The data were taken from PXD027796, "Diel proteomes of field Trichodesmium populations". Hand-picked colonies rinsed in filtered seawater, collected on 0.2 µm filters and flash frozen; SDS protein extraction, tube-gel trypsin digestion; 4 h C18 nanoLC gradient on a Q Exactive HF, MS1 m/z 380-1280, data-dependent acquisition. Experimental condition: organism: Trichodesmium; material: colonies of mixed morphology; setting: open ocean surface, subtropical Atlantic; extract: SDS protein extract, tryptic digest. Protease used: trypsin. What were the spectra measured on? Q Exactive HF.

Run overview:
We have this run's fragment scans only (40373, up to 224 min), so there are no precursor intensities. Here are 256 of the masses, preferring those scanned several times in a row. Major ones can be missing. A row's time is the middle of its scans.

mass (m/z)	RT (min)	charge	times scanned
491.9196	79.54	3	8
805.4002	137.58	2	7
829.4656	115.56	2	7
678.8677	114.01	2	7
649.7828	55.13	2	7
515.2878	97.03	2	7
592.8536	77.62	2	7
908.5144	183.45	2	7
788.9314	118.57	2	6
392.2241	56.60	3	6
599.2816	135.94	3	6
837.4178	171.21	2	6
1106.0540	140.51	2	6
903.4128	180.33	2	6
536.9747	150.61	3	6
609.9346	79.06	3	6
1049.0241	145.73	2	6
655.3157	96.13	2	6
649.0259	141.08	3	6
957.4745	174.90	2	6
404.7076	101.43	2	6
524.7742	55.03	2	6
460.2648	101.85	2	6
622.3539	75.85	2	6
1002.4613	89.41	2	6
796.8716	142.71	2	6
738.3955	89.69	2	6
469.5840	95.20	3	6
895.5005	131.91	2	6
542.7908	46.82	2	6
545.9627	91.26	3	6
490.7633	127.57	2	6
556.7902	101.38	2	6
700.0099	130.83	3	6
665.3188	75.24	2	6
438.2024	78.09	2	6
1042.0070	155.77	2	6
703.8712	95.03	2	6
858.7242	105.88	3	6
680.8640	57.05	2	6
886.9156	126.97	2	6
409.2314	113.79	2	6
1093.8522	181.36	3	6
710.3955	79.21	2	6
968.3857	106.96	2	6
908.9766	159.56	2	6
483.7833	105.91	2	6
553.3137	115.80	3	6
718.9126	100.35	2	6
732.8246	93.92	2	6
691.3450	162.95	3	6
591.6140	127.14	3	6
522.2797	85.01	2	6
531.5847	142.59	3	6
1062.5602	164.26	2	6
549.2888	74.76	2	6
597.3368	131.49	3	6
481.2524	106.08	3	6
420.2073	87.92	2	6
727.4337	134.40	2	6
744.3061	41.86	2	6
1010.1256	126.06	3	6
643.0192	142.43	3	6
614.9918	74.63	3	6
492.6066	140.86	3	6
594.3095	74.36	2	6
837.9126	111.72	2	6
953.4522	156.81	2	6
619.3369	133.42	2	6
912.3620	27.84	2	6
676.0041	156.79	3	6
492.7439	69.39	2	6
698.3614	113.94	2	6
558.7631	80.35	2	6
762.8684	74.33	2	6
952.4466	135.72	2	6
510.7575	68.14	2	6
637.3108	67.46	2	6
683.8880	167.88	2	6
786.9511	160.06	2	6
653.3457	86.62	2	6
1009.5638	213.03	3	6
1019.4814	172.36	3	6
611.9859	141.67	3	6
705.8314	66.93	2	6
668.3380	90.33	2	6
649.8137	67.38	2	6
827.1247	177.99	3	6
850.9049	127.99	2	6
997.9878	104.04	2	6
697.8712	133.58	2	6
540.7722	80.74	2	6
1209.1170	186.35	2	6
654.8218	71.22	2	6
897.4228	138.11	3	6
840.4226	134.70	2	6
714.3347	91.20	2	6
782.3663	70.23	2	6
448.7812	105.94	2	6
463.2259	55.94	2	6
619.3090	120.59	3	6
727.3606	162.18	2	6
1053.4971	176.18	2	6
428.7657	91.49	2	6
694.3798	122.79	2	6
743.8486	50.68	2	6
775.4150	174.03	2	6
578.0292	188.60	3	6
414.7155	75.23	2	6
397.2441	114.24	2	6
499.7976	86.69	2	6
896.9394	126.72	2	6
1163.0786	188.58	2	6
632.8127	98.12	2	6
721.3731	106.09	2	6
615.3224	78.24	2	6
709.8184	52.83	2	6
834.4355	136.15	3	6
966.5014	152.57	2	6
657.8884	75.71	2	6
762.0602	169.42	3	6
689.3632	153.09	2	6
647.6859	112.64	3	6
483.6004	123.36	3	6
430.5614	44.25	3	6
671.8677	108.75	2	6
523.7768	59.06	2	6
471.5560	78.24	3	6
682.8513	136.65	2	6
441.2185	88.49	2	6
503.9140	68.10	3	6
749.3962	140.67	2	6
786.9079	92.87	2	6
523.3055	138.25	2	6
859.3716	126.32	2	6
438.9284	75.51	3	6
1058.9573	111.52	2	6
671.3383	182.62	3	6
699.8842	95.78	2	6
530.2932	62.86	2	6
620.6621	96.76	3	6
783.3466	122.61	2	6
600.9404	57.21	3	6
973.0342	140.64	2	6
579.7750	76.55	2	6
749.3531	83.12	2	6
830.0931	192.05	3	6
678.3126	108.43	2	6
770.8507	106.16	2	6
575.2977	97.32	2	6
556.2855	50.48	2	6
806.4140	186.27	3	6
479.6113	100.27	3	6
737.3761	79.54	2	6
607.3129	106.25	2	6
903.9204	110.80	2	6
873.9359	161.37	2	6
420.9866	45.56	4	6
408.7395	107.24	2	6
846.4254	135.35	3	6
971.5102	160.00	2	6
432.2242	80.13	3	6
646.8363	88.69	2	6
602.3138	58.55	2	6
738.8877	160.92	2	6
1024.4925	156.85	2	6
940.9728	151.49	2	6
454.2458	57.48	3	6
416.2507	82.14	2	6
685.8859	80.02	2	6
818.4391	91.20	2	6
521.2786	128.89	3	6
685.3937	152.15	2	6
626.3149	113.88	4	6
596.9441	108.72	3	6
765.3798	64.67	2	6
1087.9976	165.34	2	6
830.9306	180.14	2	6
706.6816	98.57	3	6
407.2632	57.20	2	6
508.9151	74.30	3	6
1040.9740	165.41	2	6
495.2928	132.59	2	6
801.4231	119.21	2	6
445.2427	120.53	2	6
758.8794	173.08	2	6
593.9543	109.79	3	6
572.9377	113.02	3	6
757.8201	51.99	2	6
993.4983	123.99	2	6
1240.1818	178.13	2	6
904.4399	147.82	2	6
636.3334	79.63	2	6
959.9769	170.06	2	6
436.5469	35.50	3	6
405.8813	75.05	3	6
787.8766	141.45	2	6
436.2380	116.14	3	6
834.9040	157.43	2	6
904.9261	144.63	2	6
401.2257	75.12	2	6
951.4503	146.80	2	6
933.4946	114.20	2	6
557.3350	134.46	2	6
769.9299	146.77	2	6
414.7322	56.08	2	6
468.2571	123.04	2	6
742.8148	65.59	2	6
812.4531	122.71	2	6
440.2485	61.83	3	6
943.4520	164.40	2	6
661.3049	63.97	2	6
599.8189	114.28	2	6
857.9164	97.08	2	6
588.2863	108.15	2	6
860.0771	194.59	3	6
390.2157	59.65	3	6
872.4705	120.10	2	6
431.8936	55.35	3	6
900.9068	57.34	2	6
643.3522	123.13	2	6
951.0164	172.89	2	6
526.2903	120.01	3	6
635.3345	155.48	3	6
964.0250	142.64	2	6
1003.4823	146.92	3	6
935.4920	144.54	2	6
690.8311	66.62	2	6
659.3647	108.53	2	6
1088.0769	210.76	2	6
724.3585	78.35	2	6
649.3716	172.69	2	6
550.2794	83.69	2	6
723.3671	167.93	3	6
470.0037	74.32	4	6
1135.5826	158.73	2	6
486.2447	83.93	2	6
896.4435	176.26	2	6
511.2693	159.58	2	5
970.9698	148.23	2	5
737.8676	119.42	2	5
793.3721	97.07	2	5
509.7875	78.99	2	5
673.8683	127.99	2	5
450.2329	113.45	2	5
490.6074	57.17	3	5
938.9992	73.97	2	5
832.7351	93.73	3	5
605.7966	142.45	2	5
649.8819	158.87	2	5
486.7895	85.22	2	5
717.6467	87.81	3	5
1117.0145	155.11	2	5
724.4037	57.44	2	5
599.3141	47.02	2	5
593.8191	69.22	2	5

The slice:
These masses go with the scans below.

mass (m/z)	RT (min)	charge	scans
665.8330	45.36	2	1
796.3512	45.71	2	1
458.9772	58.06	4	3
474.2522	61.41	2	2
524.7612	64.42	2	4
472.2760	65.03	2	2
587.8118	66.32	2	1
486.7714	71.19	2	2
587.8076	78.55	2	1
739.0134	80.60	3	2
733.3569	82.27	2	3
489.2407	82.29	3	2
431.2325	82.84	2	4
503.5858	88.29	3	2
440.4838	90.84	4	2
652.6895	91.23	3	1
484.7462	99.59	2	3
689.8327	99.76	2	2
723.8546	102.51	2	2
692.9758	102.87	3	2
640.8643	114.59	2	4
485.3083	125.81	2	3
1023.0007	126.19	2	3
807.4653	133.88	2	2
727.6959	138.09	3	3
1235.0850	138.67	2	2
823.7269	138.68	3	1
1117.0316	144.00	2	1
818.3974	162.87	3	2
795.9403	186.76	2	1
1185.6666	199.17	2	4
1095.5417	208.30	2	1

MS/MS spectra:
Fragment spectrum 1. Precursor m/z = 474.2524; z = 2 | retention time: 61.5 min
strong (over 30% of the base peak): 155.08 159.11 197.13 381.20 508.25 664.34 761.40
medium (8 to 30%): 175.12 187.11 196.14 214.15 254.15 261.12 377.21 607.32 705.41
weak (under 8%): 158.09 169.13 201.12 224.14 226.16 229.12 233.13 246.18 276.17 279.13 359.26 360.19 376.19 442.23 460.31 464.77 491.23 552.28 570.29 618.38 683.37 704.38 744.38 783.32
Ions assigned: PG internal (155.08), y1-NH3 (158.09), a2 (159.11), VP-CO internal (169.13), y1 (175.12), b2 (187.11), VP internal (197.13), VPG internal (254.15), y2 (276.17), y3 (377.21), y7++ (381.20), y4-NH3 (491.23), y4 (508.25), y5 (607.32), y6 (664.34), y7 (761.40)
Candidates, best first:
- SVPGVMTTR (99%)

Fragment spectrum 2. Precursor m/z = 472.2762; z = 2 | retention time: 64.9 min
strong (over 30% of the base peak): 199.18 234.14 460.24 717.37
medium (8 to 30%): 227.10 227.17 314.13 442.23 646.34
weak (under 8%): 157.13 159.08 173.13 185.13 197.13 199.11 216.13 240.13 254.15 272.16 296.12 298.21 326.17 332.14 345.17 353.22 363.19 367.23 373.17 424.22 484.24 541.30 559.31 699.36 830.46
Ions assigned: LA-CO internal (157.13), AS internal (159.08), LA internal (185.13), VP internal (197.13), PE-CO internal (199.11), a2 (199.18), y2-H2O (216.13), PE internal (227.10), b2 (227.17), y2 (234.14), LAS-H2O internal (254.15), LAS internal (272.16), PES-H2O internal (296.12), b3 (298.21), PES internal (314.13), VPE internal (326.17), y3-H2O (345.17), y3 (363.19), b4-H2O (367.23), y4-H2O (442.23), y4 (460.24), y5-H2O (541.30), y5 (559.31), y6 (646.34), y7-H2O (699.36), y7 (717.37), y8 (830.46)
Candidates, best first:
- LLASVPESK (99%)

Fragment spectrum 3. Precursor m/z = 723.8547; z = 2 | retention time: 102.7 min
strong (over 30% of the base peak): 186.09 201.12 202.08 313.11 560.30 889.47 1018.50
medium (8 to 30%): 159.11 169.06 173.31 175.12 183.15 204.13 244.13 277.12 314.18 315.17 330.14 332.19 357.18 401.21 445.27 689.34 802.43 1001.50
Ions assigned: b2-NH3 (169.06), b2 (186.09), SL internal (201.12), NS internal (202.08), y2 (204.13), SGV internal (244.13), b4-NH3 (313.11), y3-H2O (314.18), y3-NH3 (315.17), b4 (330.14), y3 (332.19), DLQ internal (357.18), y4 (445.27), y5 (560.30), y6 (689.34), y7 (802.43), y8 (889.47), y9 (1018.50)
Candidates, best first:
- ANSGVESLEDLQGK (99%)

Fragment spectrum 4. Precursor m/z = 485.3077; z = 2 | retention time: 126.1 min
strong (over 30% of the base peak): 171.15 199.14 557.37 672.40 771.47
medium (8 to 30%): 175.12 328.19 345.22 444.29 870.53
Ions assigned: a2 (171.15), y1 (175.12), b2 (199.14), y3 (345.22), y5 (557.37), y6 (672.40), y7 (771.47)
Candidates, best first:
- VVVDVIGIR (98%)

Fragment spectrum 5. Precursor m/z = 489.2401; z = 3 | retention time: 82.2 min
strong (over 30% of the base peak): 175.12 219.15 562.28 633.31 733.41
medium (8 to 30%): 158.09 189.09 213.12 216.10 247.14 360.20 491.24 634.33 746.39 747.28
Ions assigned: y1-NH3 (158.09), y1 (175.12), b2 (189.09), SQ internal (216.10), y3 (360.20), y4 (491.24), y5 (562.28), y6 (633.31), y7 (746.39)
Candidates, best first:
- STTSQNTLAAMANR (99%)

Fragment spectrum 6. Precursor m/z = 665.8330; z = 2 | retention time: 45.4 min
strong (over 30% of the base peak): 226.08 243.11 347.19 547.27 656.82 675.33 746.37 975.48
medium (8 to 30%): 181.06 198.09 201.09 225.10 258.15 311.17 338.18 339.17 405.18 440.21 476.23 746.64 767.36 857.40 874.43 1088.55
Ions assigned: AE internal (201.09), b2-H2O (225.10), b2-NH3 (226.08), b2 (243.11), y2-H2O (258.15), b3-H2O (338.18), b3-NH3 (339.17), y3 (347.19), b4-NH3 (440.21), y4 (476.23), y5 (547.27), precursor-H2O++ (656.82), y6 (675.33), y7 (746.37), b7-NH3 (767.36), y8-NH3 (857.40), y8 (874.43), y9 (975.48), y10 (1088.55)
Candidates, best first:
- QNLTQAQAEAEK (99%)

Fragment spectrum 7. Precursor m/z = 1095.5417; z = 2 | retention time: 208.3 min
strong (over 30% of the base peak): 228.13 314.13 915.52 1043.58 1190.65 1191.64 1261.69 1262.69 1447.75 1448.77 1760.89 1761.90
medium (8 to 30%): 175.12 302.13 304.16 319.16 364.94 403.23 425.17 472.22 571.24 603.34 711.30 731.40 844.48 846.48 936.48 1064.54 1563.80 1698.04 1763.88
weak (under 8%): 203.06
Ions assigned: y1 (175.12), b2 (203.06), VQ internal (228.13), b3 (302.13), y2 (304.16), PTD internal (314.13), y3 (403.23), PTDWA internal (571.24), y5 (603.34), y6 (731.40), y7 (844.48), y8 (915.52), y9 (1043.58), y10 (1190.65), y10 13C (1191.64), y11 (1261.69), y11 13C (1262.69), y12 (1447.75), y15 (1760.89), y15 13C (1761.90)
Candidates, best first:
- SDVQPTDWAFQALQSLVER (99%)

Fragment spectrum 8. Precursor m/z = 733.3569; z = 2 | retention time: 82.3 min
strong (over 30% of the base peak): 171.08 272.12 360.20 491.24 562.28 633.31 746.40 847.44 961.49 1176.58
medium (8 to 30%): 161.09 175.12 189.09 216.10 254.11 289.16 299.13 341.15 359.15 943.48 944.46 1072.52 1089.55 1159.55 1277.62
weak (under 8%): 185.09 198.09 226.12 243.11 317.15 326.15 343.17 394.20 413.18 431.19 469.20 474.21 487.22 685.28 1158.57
The same neutral mass as scan 5, in a different charge state and at about the same time. Recurring here: that scan's b2, y1, y3, y4, y5, y6 and y7.
Ions assigned: a2 (161.09), b2-H2O (171.08), y1 (175.12), b2 (189.09), SQ-H2O internal (198.09), SQ internal (216.10), QN internal (243.11), b3-H2O (272.12), y2 (289.16), TSQ-H2O internal (299.13), TSQ internal (317.15), y3-NH3 (343.17), b4-H2O (359.15), y3 (360.20), TSQN internal (431.19), y4-NH3 (474.21), b5-H2O (487.22), y4 (491.24), y5 (562.28), y6 (633.31), y7 (746.40), y8 (847.44), y9-H2O (943.48), y9-NH3 (944.46), y9 (961.49), y10-NH3 (1072.52), y10 (1089.55), y11-H2O (1158.57), y11 (1176.58), y12 (1277.62)
Candidates, best first:
- STTSQNTLAAMANR (99%)

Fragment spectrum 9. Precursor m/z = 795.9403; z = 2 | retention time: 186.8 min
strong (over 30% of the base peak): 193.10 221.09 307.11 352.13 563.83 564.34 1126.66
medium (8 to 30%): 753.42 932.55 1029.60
Ions assigned: a2 (193.10), b2 (221.09), b3 (352.13), y12++ (563.83), y12++ 13C (564.34), y10 (932.55), y11 (1029.60), y12 (1126.66)
Candidates, best first:
- GYMIPPGLAFVAVGAK (90%)

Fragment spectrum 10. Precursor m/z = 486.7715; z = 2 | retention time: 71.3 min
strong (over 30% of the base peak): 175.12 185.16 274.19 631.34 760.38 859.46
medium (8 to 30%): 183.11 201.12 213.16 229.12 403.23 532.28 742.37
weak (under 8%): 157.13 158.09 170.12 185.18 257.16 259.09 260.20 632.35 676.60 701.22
Ions assigned: y1-NH3 (158.09), y1 (175.12), a2 (185.16), VE-CO internal (201.12), b2 (213.16), VE internal (229.12), y2-NH3 (257.16), EE internal (259.09), y2 (274.19), y5 (631.34), y6-H2O (742.37), y6 (760.38)
Candidates, best first:
- IVEEIDVR (90%)

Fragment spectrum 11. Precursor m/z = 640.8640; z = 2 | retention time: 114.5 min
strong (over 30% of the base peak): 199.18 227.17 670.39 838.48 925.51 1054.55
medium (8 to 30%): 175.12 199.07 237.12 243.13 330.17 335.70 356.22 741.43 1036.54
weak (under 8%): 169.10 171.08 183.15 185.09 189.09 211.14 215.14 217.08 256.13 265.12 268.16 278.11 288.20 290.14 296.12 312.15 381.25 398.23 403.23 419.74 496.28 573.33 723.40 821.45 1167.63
Ions assigned: PA internal (169.10), y1 (175.12), SP internal (185.09), ES-CO internal (189.09), ES-H2O internal (199.07), a2 (199.18), LE-CO internal (215.14), ES internal (217.08), b2 (227.17), LE internal (243.13), SPA internal (256.13), PGI internal (268.16), y2 (290.14), LES-H2O internal (312.15), LES internal (330.17), y6++ (335.70), b3 (356.22), PGII internal (381.25), y3 (403.23), y8++ (419.74), PGIID internal (496.28), y5 (573.33), y6 (670.39), y7 (741.43), y8-NH3 (821.45), y8 (838.48), y9 (925.51), y10-H2O (1036.54), y10 (1054.55), y11 (1167.63)
Candidates, best first:
- LLESPAPGIIDR (99%)

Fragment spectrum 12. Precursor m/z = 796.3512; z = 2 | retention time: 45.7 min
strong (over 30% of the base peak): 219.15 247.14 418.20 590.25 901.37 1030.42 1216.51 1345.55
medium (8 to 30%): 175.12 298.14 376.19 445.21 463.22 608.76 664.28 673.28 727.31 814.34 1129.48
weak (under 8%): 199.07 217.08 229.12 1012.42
Ions assigned: y1 (175.12), ES-H2O internal (199.07), ES internal (217.08), a2 (219.15), VE internal (229.12), b2 (247.14), b3 (376.19), y3 (418.20), b4-H2O (445.21), b4 (463.22), y5 (590.25), y11++ (608.76), y12-H2O++ (664.28), y12++ (673.28), y6 (727.31), y7 (814.34), y8 (901.37), y9-H2O (1012.42), y9 (1030.42), y10 (1129.48), y11 (1216.51)
Candidates, best first:
- FVESVESSHGDQDR (99%)

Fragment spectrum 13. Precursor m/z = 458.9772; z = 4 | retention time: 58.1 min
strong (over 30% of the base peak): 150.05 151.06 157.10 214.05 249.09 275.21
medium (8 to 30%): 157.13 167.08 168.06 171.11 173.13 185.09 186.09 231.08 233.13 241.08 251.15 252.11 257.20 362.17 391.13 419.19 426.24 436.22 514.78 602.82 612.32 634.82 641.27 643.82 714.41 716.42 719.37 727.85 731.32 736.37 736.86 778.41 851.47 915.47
Ions assigned: b2-CH4SO (185.09), b2-H2O (231.08), b2 (249.09), y2-H2O (257.20), y2 (275.21), b3 (362.17), NM(+15.99)E internal (391.13), b4 (419.19), y8++ (514.78), y10-H2O++ (634.82), y10++ (643.82), y6-CH4SO (714.41), y12-NH3++ (727.85), y12++ (736.37), y6 (778.41), y7-CH4SO (851.47), y7 (915.47)
Candidates, best first:
- TM(+15.99)IGQEELHNM(+15.99)EIKK (99%)

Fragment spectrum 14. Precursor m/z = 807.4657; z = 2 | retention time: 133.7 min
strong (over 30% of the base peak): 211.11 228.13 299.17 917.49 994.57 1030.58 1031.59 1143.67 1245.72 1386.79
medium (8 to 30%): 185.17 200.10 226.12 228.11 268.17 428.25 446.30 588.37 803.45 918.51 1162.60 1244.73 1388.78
Ions assigned: QA internal (200.10), b2-NH3 (211.11), b2 (228.13), b3 (299.17), LINS internal (428.25), y4 (446.30), y6 (588.37), y8 (803.45), y9 (917.49), y10 (1030.58), y10 13C (1031.59), y11 (1143.67), y14 (1386.79)
Candidates, best first:
- VQAATLINSQAASLVK (99%)

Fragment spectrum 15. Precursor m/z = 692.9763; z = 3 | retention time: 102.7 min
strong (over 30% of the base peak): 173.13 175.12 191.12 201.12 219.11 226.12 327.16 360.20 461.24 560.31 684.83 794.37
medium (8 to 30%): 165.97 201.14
Ions assigned: VT-CO internal (173.13), y1 (175.12), a2 (191.12), VT internal (201.12), b2 (219.11), PTQ internal (327.16), y3 (360.20), y4 (461.24), y5 (560.31), y7 (794.37)
Candidates, best first:
- AFEPTQSEETYSM(+15.99)VTANR (90%)

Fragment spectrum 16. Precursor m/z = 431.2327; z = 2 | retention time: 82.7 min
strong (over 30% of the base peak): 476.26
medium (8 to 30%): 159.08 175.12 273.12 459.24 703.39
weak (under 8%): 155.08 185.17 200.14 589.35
Ions assigned: PG internal (155.08), b2 (159.08), y1 (175.12), b3 (273.12), y4-NH3 (459.24), y4 (476.26), y5 (589.35), y6 (703.39)
Candidates, best first:
- SANIPGFR (99%)

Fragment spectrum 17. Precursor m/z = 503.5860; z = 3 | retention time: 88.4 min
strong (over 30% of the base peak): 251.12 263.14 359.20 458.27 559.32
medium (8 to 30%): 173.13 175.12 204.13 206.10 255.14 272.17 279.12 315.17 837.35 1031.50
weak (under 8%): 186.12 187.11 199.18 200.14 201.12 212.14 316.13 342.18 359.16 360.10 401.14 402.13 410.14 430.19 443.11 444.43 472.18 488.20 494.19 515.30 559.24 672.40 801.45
Ions assigned: TV-CO internal (173.13), y1 (175.12), VS internal (187.11), AK internal (200.14), TV internal (201.12), a2 (251.12), y2-NH3 (255.14), y2 (272.17), b2 (279.12), AKD internal (315.17), y3-NH3 (342.18), y3 (359.20), DN(+0.98)E internal (360.10), AKDN(+0.98) internal (430.19), y4 (458.27), KDN(+0.98)E internal (488.20), y5 (559.32), y6 (672.40), y7 (801.45), b7 (837.35), y9 (1031.50)
Candidates, best first:
- MFAKDN(+0.98)EITVSPR (90%)

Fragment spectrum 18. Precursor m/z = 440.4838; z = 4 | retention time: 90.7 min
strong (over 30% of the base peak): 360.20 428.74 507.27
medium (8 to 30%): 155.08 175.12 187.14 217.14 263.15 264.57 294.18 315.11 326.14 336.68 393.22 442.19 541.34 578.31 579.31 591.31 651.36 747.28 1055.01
Ions assigned: PG internal (155.08), y1 (175.12), b4++ (263.15), PGGN internal (326.14), b5++ (336.68), y3 (360.20), b6++ (393.22), b7++ (428.74), y4 (507.27), y5 (578.31), b11++ (591.31)
Candidates, best first:
- RRPDFIAPGGNAFGQR (99%)

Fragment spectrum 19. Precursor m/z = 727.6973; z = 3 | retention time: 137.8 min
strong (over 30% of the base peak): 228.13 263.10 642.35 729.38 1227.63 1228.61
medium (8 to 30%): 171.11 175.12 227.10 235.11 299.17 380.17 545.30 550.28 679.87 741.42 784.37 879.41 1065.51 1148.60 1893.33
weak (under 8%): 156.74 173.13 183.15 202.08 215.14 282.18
Ions assigned: none
Candidates, best first: unassigned

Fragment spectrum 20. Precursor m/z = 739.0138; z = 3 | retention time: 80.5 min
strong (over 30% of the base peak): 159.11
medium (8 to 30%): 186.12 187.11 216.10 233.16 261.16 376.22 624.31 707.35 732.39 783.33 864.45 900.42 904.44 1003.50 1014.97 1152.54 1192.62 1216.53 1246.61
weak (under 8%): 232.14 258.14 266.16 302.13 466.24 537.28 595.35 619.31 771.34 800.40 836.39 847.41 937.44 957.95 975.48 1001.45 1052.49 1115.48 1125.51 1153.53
Ions assigned: a2 (159.11), KG internal (186.12), b2 (187.11), y2-NH3 (258.14), HK internal (266.16), b3 (302.13), y3 (376.22), y5 (619.31), y6 (732.39), y7 (847.41), y8 (904.44), y9 (1003.50), y18++ (1014.97), y11 (1246.61)
Candidates, best first:
- SVDDAESHKGWVGDINETQK (90%)

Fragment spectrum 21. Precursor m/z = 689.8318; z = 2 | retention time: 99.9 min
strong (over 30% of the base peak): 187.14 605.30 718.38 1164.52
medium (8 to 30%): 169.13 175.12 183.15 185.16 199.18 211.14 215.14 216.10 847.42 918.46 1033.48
Ions assigned: y1 (175.12), a2 (187.14), b2 (215.14), y6 (605.30), y7 (718.38), y8 (847.42), y9 (918.46), y10 (1033.48), y11 (1164.52)
Candidates, best first:
- TLMDAELAASNSR (99%)

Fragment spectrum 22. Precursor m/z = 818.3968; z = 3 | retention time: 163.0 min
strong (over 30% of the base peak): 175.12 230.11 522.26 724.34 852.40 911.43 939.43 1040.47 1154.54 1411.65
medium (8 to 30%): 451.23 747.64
Ions assigned: none
Candidates, best first: not identified

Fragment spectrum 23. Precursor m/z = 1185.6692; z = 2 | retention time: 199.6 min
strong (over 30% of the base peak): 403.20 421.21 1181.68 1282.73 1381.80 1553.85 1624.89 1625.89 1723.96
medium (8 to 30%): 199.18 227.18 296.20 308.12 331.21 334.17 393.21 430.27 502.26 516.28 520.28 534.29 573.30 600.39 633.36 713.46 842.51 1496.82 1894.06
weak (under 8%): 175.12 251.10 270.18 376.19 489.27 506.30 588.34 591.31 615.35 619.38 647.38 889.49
Ions assigned: y1 (175.12), GIV internal (270.18), b3-H2O (296.20), y3 (331.21), YGI internal (334.17), VTYG internal (421.21), y4 (430.27), a5 (506.30), b5-H2O (516.28), b5 (534.29), y6 (600.39), a6 (619.38), y12-NH3++ (633.36), b6 (647.38), y7 (713.46), y8 (842.51), y11 (1181.68), y12 (1282.73), y13 (1381.80), y14 (1496.82), y15 (1553.85), y16 (1624.89), y16 13C (1625.89), y17 (1723.96), y19 (1894.06)
Candidates, best first:
- LVTYGIVAGDVTPIEEIGLVGVR (75%)
- LVTYGIVAGDVTPIEEIGVIGVR (20%)
More than one peptide fits the precursor and some of the fragments.

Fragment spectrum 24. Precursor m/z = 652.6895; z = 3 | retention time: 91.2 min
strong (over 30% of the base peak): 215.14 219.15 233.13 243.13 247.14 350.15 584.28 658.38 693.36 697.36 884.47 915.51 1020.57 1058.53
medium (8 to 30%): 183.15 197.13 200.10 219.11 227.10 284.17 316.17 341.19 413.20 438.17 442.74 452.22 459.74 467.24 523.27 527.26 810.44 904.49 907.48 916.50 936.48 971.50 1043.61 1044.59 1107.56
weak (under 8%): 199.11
Ions assigned: a2 (215.14), b2 (243.13), y2 (284.17), y3 (341.19), y4-H2O (452.22), b8-H2O++ (459.74), b4-H2O (467.24), y5 (527.26), y6 (584.28), b6 (693.36), y7 (697.36), y8 (810.44), b8 (936.48)
Candidates, best first:
- EILEAHKDPLIIGGEGHK (60%)
- EILEAHKDPLLIGGEGHK (35%)
These differ only by I and L, which have the same mass.

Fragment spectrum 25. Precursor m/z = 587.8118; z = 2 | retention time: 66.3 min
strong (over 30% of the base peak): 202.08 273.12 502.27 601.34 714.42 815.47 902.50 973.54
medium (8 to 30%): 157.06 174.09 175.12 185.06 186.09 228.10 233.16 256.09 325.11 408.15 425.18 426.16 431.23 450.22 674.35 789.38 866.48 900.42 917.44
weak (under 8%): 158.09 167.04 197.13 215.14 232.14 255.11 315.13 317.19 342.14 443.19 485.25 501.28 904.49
Ions assigned: y1-NH3 (158.09), a2 (174.09), y1 (175.12), b2-NH3 (185.06), NA internal (186.09), TI-H2O internal (197.13), b2 (202.08), TI internal (215.14), b3-H2O (255.11), b3-NH3 (256.09), b3 (273.12), y3 (317.19), b4-H2O (342.14), y4 (431.23), b5-H2O (443.19), y5-NH3 (485.25), y5 (502.27), y6 (601.34), y7 (714.42), y8 (815.47), y9 (902.50), y10 (973.54)
Candidates, best first:
- SNASTIVANAAR (99%)

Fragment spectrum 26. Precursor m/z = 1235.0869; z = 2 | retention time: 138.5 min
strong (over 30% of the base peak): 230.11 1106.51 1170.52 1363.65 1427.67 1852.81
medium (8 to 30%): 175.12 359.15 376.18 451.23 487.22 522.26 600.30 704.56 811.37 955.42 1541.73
Ions assigned: none
Candidates, best first: not identified

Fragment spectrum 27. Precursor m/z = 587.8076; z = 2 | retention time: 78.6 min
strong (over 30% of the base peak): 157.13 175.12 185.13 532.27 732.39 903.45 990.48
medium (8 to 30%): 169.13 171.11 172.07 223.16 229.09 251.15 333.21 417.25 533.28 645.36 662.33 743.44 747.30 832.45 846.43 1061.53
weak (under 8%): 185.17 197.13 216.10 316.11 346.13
Ions assigned: a2 (157.13), GN internal (172.07), y1 (175.12), b2 (185.13), ASG internal (216.10), SGNS internal (346.13), y3 (417.25), y4 (532.27), y5 (645.36), y6 (732.39), y7 (846.43), y8 (903.45), y9 (990.48)
Candidates, best first:
- LASGNSLDLER (99%)

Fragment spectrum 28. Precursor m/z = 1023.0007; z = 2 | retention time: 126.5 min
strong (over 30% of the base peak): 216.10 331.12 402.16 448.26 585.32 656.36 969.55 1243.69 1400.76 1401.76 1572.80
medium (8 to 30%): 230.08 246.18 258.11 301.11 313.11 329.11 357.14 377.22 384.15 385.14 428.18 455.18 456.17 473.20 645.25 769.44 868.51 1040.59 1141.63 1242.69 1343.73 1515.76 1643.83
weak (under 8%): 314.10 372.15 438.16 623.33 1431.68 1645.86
Ions assigned: b2 (216.10), ND internal (230.08), y2 (246.18), DAA internal (258.11), NDA internal (301.11), b3-H2O (313.11), b3-NH3 (314.10), b3 (331.12), NDAA internal (372.15), y3 (377.22), b4-H2O (384.15), b4-NH3 (385.14), b4 (402.16), y4 (448.26), b5-H2O (455.18), b5-NH3 (456.17), b5 (473.20), y5 (585.32), b7 (645.25), y6 (656.36), y7 (769.44), y8 (868.51), y9 (969.55), y10 (1040.59), y11 (1141.63), y12 (1242.69), y12 13C (1243.69), y13 (1343.73), y14 (1400.76), y14 13C (1401.76), y16 (1572.80), y17 (1643.83)
Candidates, best first:
- TNDAAGDGTTTATVLAHAMVK (99%)

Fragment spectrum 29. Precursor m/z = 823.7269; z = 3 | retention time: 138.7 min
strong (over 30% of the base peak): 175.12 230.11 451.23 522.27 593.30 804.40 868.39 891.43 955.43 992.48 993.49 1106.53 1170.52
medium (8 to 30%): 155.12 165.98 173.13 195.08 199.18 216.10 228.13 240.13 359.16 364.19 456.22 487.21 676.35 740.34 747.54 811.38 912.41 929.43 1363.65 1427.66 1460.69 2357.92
Ions assigned: none
Candidates, best first: unidentified

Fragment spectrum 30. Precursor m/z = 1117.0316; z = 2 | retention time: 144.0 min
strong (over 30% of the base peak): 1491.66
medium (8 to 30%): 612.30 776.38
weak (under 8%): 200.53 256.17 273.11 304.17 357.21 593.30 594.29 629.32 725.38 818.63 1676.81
Ions assigned: b3 (256.17), y2 (304.17), b4 (357.21), b7-NH3 (612.30), b7 (629.32), b8-NH3 (725.38), y6 (776.38), y12 (1491.66)
Candidates, best first:
- AALTNSAIPC(+57.02)TLEDTEEIER (90%)

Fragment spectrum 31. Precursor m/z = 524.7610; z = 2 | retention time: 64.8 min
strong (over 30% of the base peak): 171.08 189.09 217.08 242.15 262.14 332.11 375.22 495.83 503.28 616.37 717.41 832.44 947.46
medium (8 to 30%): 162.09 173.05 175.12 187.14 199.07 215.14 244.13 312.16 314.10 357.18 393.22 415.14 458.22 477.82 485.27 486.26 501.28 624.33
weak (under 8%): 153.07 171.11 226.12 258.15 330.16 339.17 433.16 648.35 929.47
Ions assigned: TL-CO internal (187.14), a2 (189.09), b2-H2O (199.07), TL internal (215.14), b2 (217.08), LQ internal (242.15), y2-H2O (244.13), y2 (262.14), DTL-H2O internal (312.16), b3-H2O (314.10), DTL internal (330.16), b3 (332.11), QLD internal (357.18), y3 (375.22), b4-H2O (415.14), b4 (433.16), DTLQ internal (458.22), y4-H2O (485.27), y4-NH3 (486.26), y4 (503.28), y5 (616.37), y6 (717.41), y7 (832.44), y8 (947.46)
Candidates, best first:
- TDDTLQLDK (99%)

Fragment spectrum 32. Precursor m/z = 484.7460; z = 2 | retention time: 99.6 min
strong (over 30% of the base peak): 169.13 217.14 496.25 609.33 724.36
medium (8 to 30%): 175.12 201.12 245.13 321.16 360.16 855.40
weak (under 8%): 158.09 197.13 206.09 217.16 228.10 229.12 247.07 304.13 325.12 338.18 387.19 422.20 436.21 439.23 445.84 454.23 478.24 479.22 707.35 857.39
Ions assigned: y1-NH3 (158.09), y1 (175.12), DI-CO internal (201.12), a2 (217.14), DI internal (229.12), b2 (245.13), MD internal (247.07), y2-NH3 (321.16), y2 (338.18), b3 (360.16), DIGT internal (387.19), y3-NH3 (422.20), y3 (439.23), y4-H2O (478.24), y4-NH3 (479.22), y4 (496.25), y5 (609.33), y6 (724.36), y7 (855.40)
Candidates, best first:
- LMDIGTYR (99%)

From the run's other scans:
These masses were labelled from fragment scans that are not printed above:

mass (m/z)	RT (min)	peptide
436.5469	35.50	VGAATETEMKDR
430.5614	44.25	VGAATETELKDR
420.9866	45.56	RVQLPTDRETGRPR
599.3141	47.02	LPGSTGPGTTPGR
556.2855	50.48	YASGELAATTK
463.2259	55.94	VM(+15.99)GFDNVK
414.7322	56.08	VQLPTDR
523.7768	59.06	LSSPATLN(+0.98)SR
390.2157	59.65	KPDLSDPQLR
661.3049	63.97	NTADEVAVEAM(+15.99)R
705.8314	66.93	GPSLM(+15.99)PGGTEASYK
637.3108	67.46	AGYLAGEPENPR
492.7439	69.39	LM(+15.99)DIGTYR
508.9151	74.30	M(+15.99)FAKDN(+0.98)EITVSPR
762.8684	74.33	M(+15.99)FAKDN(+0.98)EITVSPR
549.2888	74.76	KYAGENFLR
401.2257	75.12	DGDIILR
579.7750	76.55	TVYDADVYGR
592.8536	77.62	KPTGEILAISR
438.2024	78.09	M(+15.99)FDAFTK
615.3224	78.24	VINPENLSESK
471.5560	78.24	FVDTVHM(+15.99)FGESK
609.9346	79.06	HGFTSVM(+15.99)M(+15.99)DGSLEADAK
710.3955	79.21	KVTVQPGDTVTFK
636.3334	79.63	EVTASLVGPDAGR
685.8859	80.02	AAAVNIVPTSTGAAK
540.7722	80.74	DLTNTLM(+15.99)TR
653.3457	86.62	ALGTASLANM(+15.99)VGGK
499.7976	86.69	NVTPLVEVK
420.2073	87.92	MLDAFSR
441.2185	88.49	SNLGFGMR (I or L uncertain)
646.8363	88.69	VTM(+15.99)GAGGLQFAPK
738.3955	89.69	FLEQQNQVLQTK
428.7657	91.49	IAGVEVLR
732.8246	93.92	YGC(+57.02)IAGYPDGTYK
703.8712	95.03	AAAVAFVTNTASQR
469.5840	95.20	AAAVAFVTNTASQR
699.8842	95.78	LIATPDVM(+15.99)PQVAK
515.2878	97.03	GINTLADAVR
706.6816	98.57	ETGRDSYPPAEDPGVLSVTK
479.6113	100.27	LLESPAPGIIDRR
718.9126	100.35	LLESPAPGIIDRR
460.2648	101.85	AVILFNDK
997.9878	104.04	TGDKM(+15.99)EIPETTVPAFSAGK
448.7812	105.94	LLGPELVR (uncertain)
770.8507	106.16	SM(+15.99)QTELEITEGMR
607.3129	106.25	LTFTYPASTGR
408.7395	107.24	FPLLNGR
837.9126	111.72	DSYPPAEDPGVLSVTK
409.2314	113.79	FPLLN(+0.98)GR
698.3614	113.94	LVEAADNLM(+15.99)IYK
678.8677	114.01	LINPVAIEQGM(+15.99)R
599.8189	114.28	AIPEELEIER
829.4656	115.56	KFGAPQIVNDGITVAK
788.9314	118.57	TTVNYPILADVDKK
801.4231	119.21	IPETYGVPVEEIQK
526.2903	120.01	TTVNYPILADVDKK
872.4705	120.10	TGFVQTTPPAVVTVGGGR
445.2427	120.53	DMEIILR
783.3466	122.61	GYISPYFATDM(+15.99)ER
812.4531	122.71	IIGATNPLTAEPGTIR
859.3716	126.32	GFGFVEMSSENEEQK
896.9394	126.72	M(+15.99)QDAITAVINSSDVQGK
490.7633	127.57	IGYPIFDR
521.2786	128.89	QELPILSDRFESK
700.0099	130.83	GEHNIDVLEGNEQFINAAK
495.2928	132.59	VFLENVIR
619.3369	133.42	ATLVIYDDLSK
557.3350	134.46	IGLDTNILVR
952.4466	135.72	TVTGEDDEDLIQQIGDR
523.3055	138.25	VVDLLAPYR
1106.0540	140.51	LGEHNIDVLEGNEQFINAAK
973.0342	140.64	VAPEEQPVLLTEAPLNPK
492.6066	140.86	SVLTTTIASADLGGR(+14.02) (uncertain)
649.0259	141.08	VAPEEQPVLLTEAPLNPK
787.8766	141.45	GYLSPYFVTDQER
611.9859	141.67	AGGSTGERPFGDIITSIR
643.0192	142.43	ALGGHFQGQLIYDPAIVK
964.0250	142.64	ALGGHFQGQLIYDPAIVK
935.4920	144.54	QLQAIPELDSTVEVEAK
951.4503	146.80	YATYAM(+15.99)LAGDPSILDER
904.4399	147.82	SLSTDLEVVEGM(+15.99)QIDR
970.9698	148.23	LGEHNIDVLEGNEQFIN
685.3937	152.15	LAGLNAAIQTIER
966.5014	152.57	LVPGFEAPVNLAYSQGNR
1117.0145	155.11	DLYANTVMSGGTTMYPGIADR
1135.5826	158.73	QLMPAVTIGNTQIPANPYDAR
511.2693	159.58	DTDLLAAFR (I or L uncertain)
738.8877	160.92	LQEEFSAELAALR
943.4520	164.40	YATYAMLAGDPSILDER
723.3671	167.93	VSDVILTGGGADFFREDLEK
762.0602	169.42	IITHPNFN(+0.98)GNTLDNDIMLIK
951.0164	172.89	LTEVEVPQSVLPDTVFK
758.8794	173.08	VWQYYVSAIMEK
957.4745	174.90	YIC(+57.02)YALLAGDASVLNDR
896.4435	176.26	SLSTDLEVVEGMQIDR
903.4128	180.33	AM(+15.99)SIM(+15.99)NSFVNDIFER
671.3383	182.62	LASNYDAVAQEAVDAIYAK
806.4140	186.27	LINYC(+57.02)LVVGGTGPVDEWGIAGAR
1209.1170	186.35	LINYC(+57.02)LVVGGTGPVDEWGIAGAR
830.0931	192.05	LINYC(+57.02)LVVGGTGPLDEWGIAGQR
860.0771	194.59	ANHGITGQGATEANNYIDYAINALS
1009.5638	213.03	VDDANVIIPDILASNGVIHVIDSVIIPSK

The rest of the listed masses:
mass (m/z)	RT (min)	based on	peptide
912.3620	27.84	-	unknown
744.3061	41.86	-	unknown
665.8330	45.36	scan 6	QNLTQAQAEAEK
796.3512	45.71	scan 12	FVESVESSHGDQDR
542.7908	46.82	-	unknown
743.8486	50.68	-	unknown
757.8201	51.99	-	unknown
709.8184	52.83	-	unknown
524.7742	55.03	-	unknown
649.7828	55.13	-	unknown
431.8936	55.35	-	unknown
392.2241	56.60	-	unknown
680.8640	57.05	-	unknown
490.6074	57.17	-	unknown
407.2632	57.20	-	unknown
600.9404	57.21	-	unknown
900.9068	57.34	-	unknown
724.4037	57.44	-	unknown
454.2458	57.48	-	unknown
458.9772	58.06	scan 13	TM(+15.99)IGQEELHNM(+15.99)EIKK
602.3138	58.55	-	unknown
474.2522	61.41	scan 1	SVPGVMTTR
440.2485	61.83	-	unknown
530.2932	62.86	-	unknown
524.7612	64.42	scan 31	TDDTLQLDK
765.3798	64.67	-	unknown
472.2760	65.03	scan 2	LLASVPESK
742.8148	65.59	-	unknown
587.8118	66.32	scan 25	SNASTIVANAAR
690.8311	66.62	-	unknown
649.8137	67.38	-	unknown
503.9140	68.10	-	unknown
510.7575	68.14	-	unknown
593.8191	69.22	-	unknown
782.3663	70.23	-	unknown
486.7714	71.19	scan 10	IVEEIDVR
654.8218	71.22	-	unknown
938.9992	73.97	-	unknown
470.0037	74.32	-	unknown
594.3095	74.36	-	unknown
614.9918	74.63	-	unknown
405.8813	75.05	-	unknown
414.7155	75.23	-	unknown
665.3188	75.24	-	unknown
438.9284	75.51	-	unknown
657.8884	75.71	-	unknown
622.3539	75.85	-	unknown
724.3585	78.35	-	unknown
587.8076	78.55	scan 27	LASGNSLDLER
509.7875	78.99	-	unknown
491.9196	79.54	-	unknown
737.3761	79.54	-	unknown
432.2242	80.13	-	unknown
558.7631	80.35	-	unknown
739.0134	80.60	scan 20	SVDDAESHKGWVGDINETQK
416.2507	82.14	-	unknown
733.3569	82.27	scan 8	STTSQNTLAAMANR
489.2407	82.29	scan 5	STTSQNTLAAMANR
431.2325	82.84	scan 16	SANIPGFR
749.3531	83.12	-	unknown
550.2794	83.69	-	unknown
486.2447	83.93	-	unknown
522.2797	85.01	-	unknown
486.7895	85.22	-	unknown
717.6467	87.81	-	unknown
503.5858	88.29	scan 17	MFAKDN(+0.98)EITVSPR
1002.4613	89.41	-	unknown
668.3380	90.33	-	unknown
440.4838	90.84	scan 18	RRPDFIAPGGNAFGQR
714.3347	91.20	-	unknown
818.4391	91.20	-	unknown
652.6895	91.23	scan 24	EILEAHKDPLIIGGEGHK (I or L uncertain)
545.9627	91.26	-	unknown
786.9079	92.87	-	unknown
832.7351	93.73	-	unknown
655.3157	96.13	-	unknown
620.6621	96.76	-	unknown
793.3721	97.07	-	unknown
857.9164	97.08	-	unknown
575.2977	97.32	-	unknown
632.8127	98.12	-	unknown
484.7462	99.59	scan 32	LMDIGTYR
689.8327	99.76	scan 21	TLMDAELAASNSR
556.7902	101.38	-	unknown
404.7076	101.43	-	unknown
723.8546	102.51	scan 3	ANSGVESLEDLQGK
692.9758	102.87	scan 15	AFEPTQSEETYSM(+15.99)VTANR
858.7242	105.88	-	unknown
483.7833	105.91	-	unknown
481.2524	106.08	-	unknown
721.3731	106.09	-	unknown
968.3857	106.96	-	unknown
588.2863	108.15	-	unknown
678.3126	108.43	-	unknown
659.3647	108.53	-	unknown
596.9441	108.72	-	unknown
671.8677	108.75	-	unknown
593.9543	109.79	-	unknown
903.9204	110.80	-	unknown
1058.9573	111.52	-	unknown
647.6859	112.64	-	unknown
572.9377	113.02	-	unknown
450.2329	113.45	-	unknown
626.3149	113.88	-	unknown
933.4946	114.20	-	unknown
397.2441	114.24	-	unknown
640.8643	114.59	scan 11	LLESPAPGIIDR
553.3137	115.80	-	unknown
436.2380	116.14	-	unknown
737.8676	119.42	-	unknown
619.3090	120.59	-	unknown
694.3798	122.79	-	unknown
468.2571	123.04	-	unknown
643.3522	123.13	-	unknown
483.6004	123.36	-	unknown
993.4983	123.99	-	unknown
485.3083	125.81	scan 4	VVVDVIGIR
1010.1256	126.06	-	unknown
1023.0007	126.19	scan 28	TNDAAGDGTTTATVLAHAMVK
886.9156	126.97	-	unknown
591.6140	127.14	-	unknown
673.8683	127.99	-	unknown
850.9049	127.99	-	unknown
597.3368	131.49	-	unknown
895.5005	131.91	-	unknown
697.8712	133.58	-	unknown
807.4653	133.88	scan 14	VQAATLINSQAASLVK
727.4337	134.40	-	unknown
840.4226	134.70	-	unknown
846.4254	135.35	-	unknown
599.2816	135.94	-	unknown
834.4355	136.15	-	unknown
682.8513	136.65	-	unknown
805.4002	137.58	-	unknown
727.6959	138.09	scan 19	unknown
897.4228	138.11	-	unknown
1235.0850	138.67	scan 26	unknown
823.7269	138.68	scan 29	unknown
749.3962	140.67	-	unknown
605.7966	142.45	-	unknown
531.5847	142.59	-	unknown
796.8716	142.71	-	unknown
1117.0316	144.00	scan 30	AALTNSAIPC(+57.02)TLEDTEEIER
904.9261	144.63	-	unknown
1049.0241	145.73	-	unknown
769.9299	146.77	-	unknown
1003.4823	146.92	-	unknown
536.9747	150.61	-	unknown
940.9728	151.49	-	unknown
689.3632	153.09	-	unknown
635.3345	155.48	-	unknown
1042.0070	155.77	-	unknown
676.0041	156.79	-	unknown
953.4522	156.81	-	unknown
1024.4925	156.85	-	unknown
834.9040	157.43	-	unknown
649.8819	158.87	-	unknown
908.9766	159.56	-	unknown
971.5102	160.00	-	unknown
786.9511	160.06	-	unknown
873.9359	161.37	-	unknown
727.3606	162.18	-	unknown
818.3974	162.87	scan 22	unknown
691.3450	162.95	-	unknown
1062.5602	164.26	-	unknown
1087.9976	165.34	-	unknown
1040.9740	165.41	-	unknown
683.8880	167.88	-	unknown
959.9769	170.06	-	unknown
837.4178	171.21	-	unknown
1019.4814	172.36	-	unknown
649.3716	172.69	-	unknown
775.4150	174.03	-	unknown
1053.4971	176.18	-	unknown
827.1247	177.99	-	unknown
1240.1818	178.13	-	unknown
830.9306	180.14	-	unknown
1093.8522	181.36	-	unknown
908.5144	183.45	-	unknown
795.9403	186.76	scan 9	GYMIPPGLAFVAVGAK
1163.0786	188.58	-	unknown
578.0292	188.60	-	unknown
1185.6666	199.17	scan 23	LVTYGIVAGDVTPIEEIGLVGVR (uncertain)
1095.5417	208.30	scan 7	SDVQPTDWAFQALQSLVER
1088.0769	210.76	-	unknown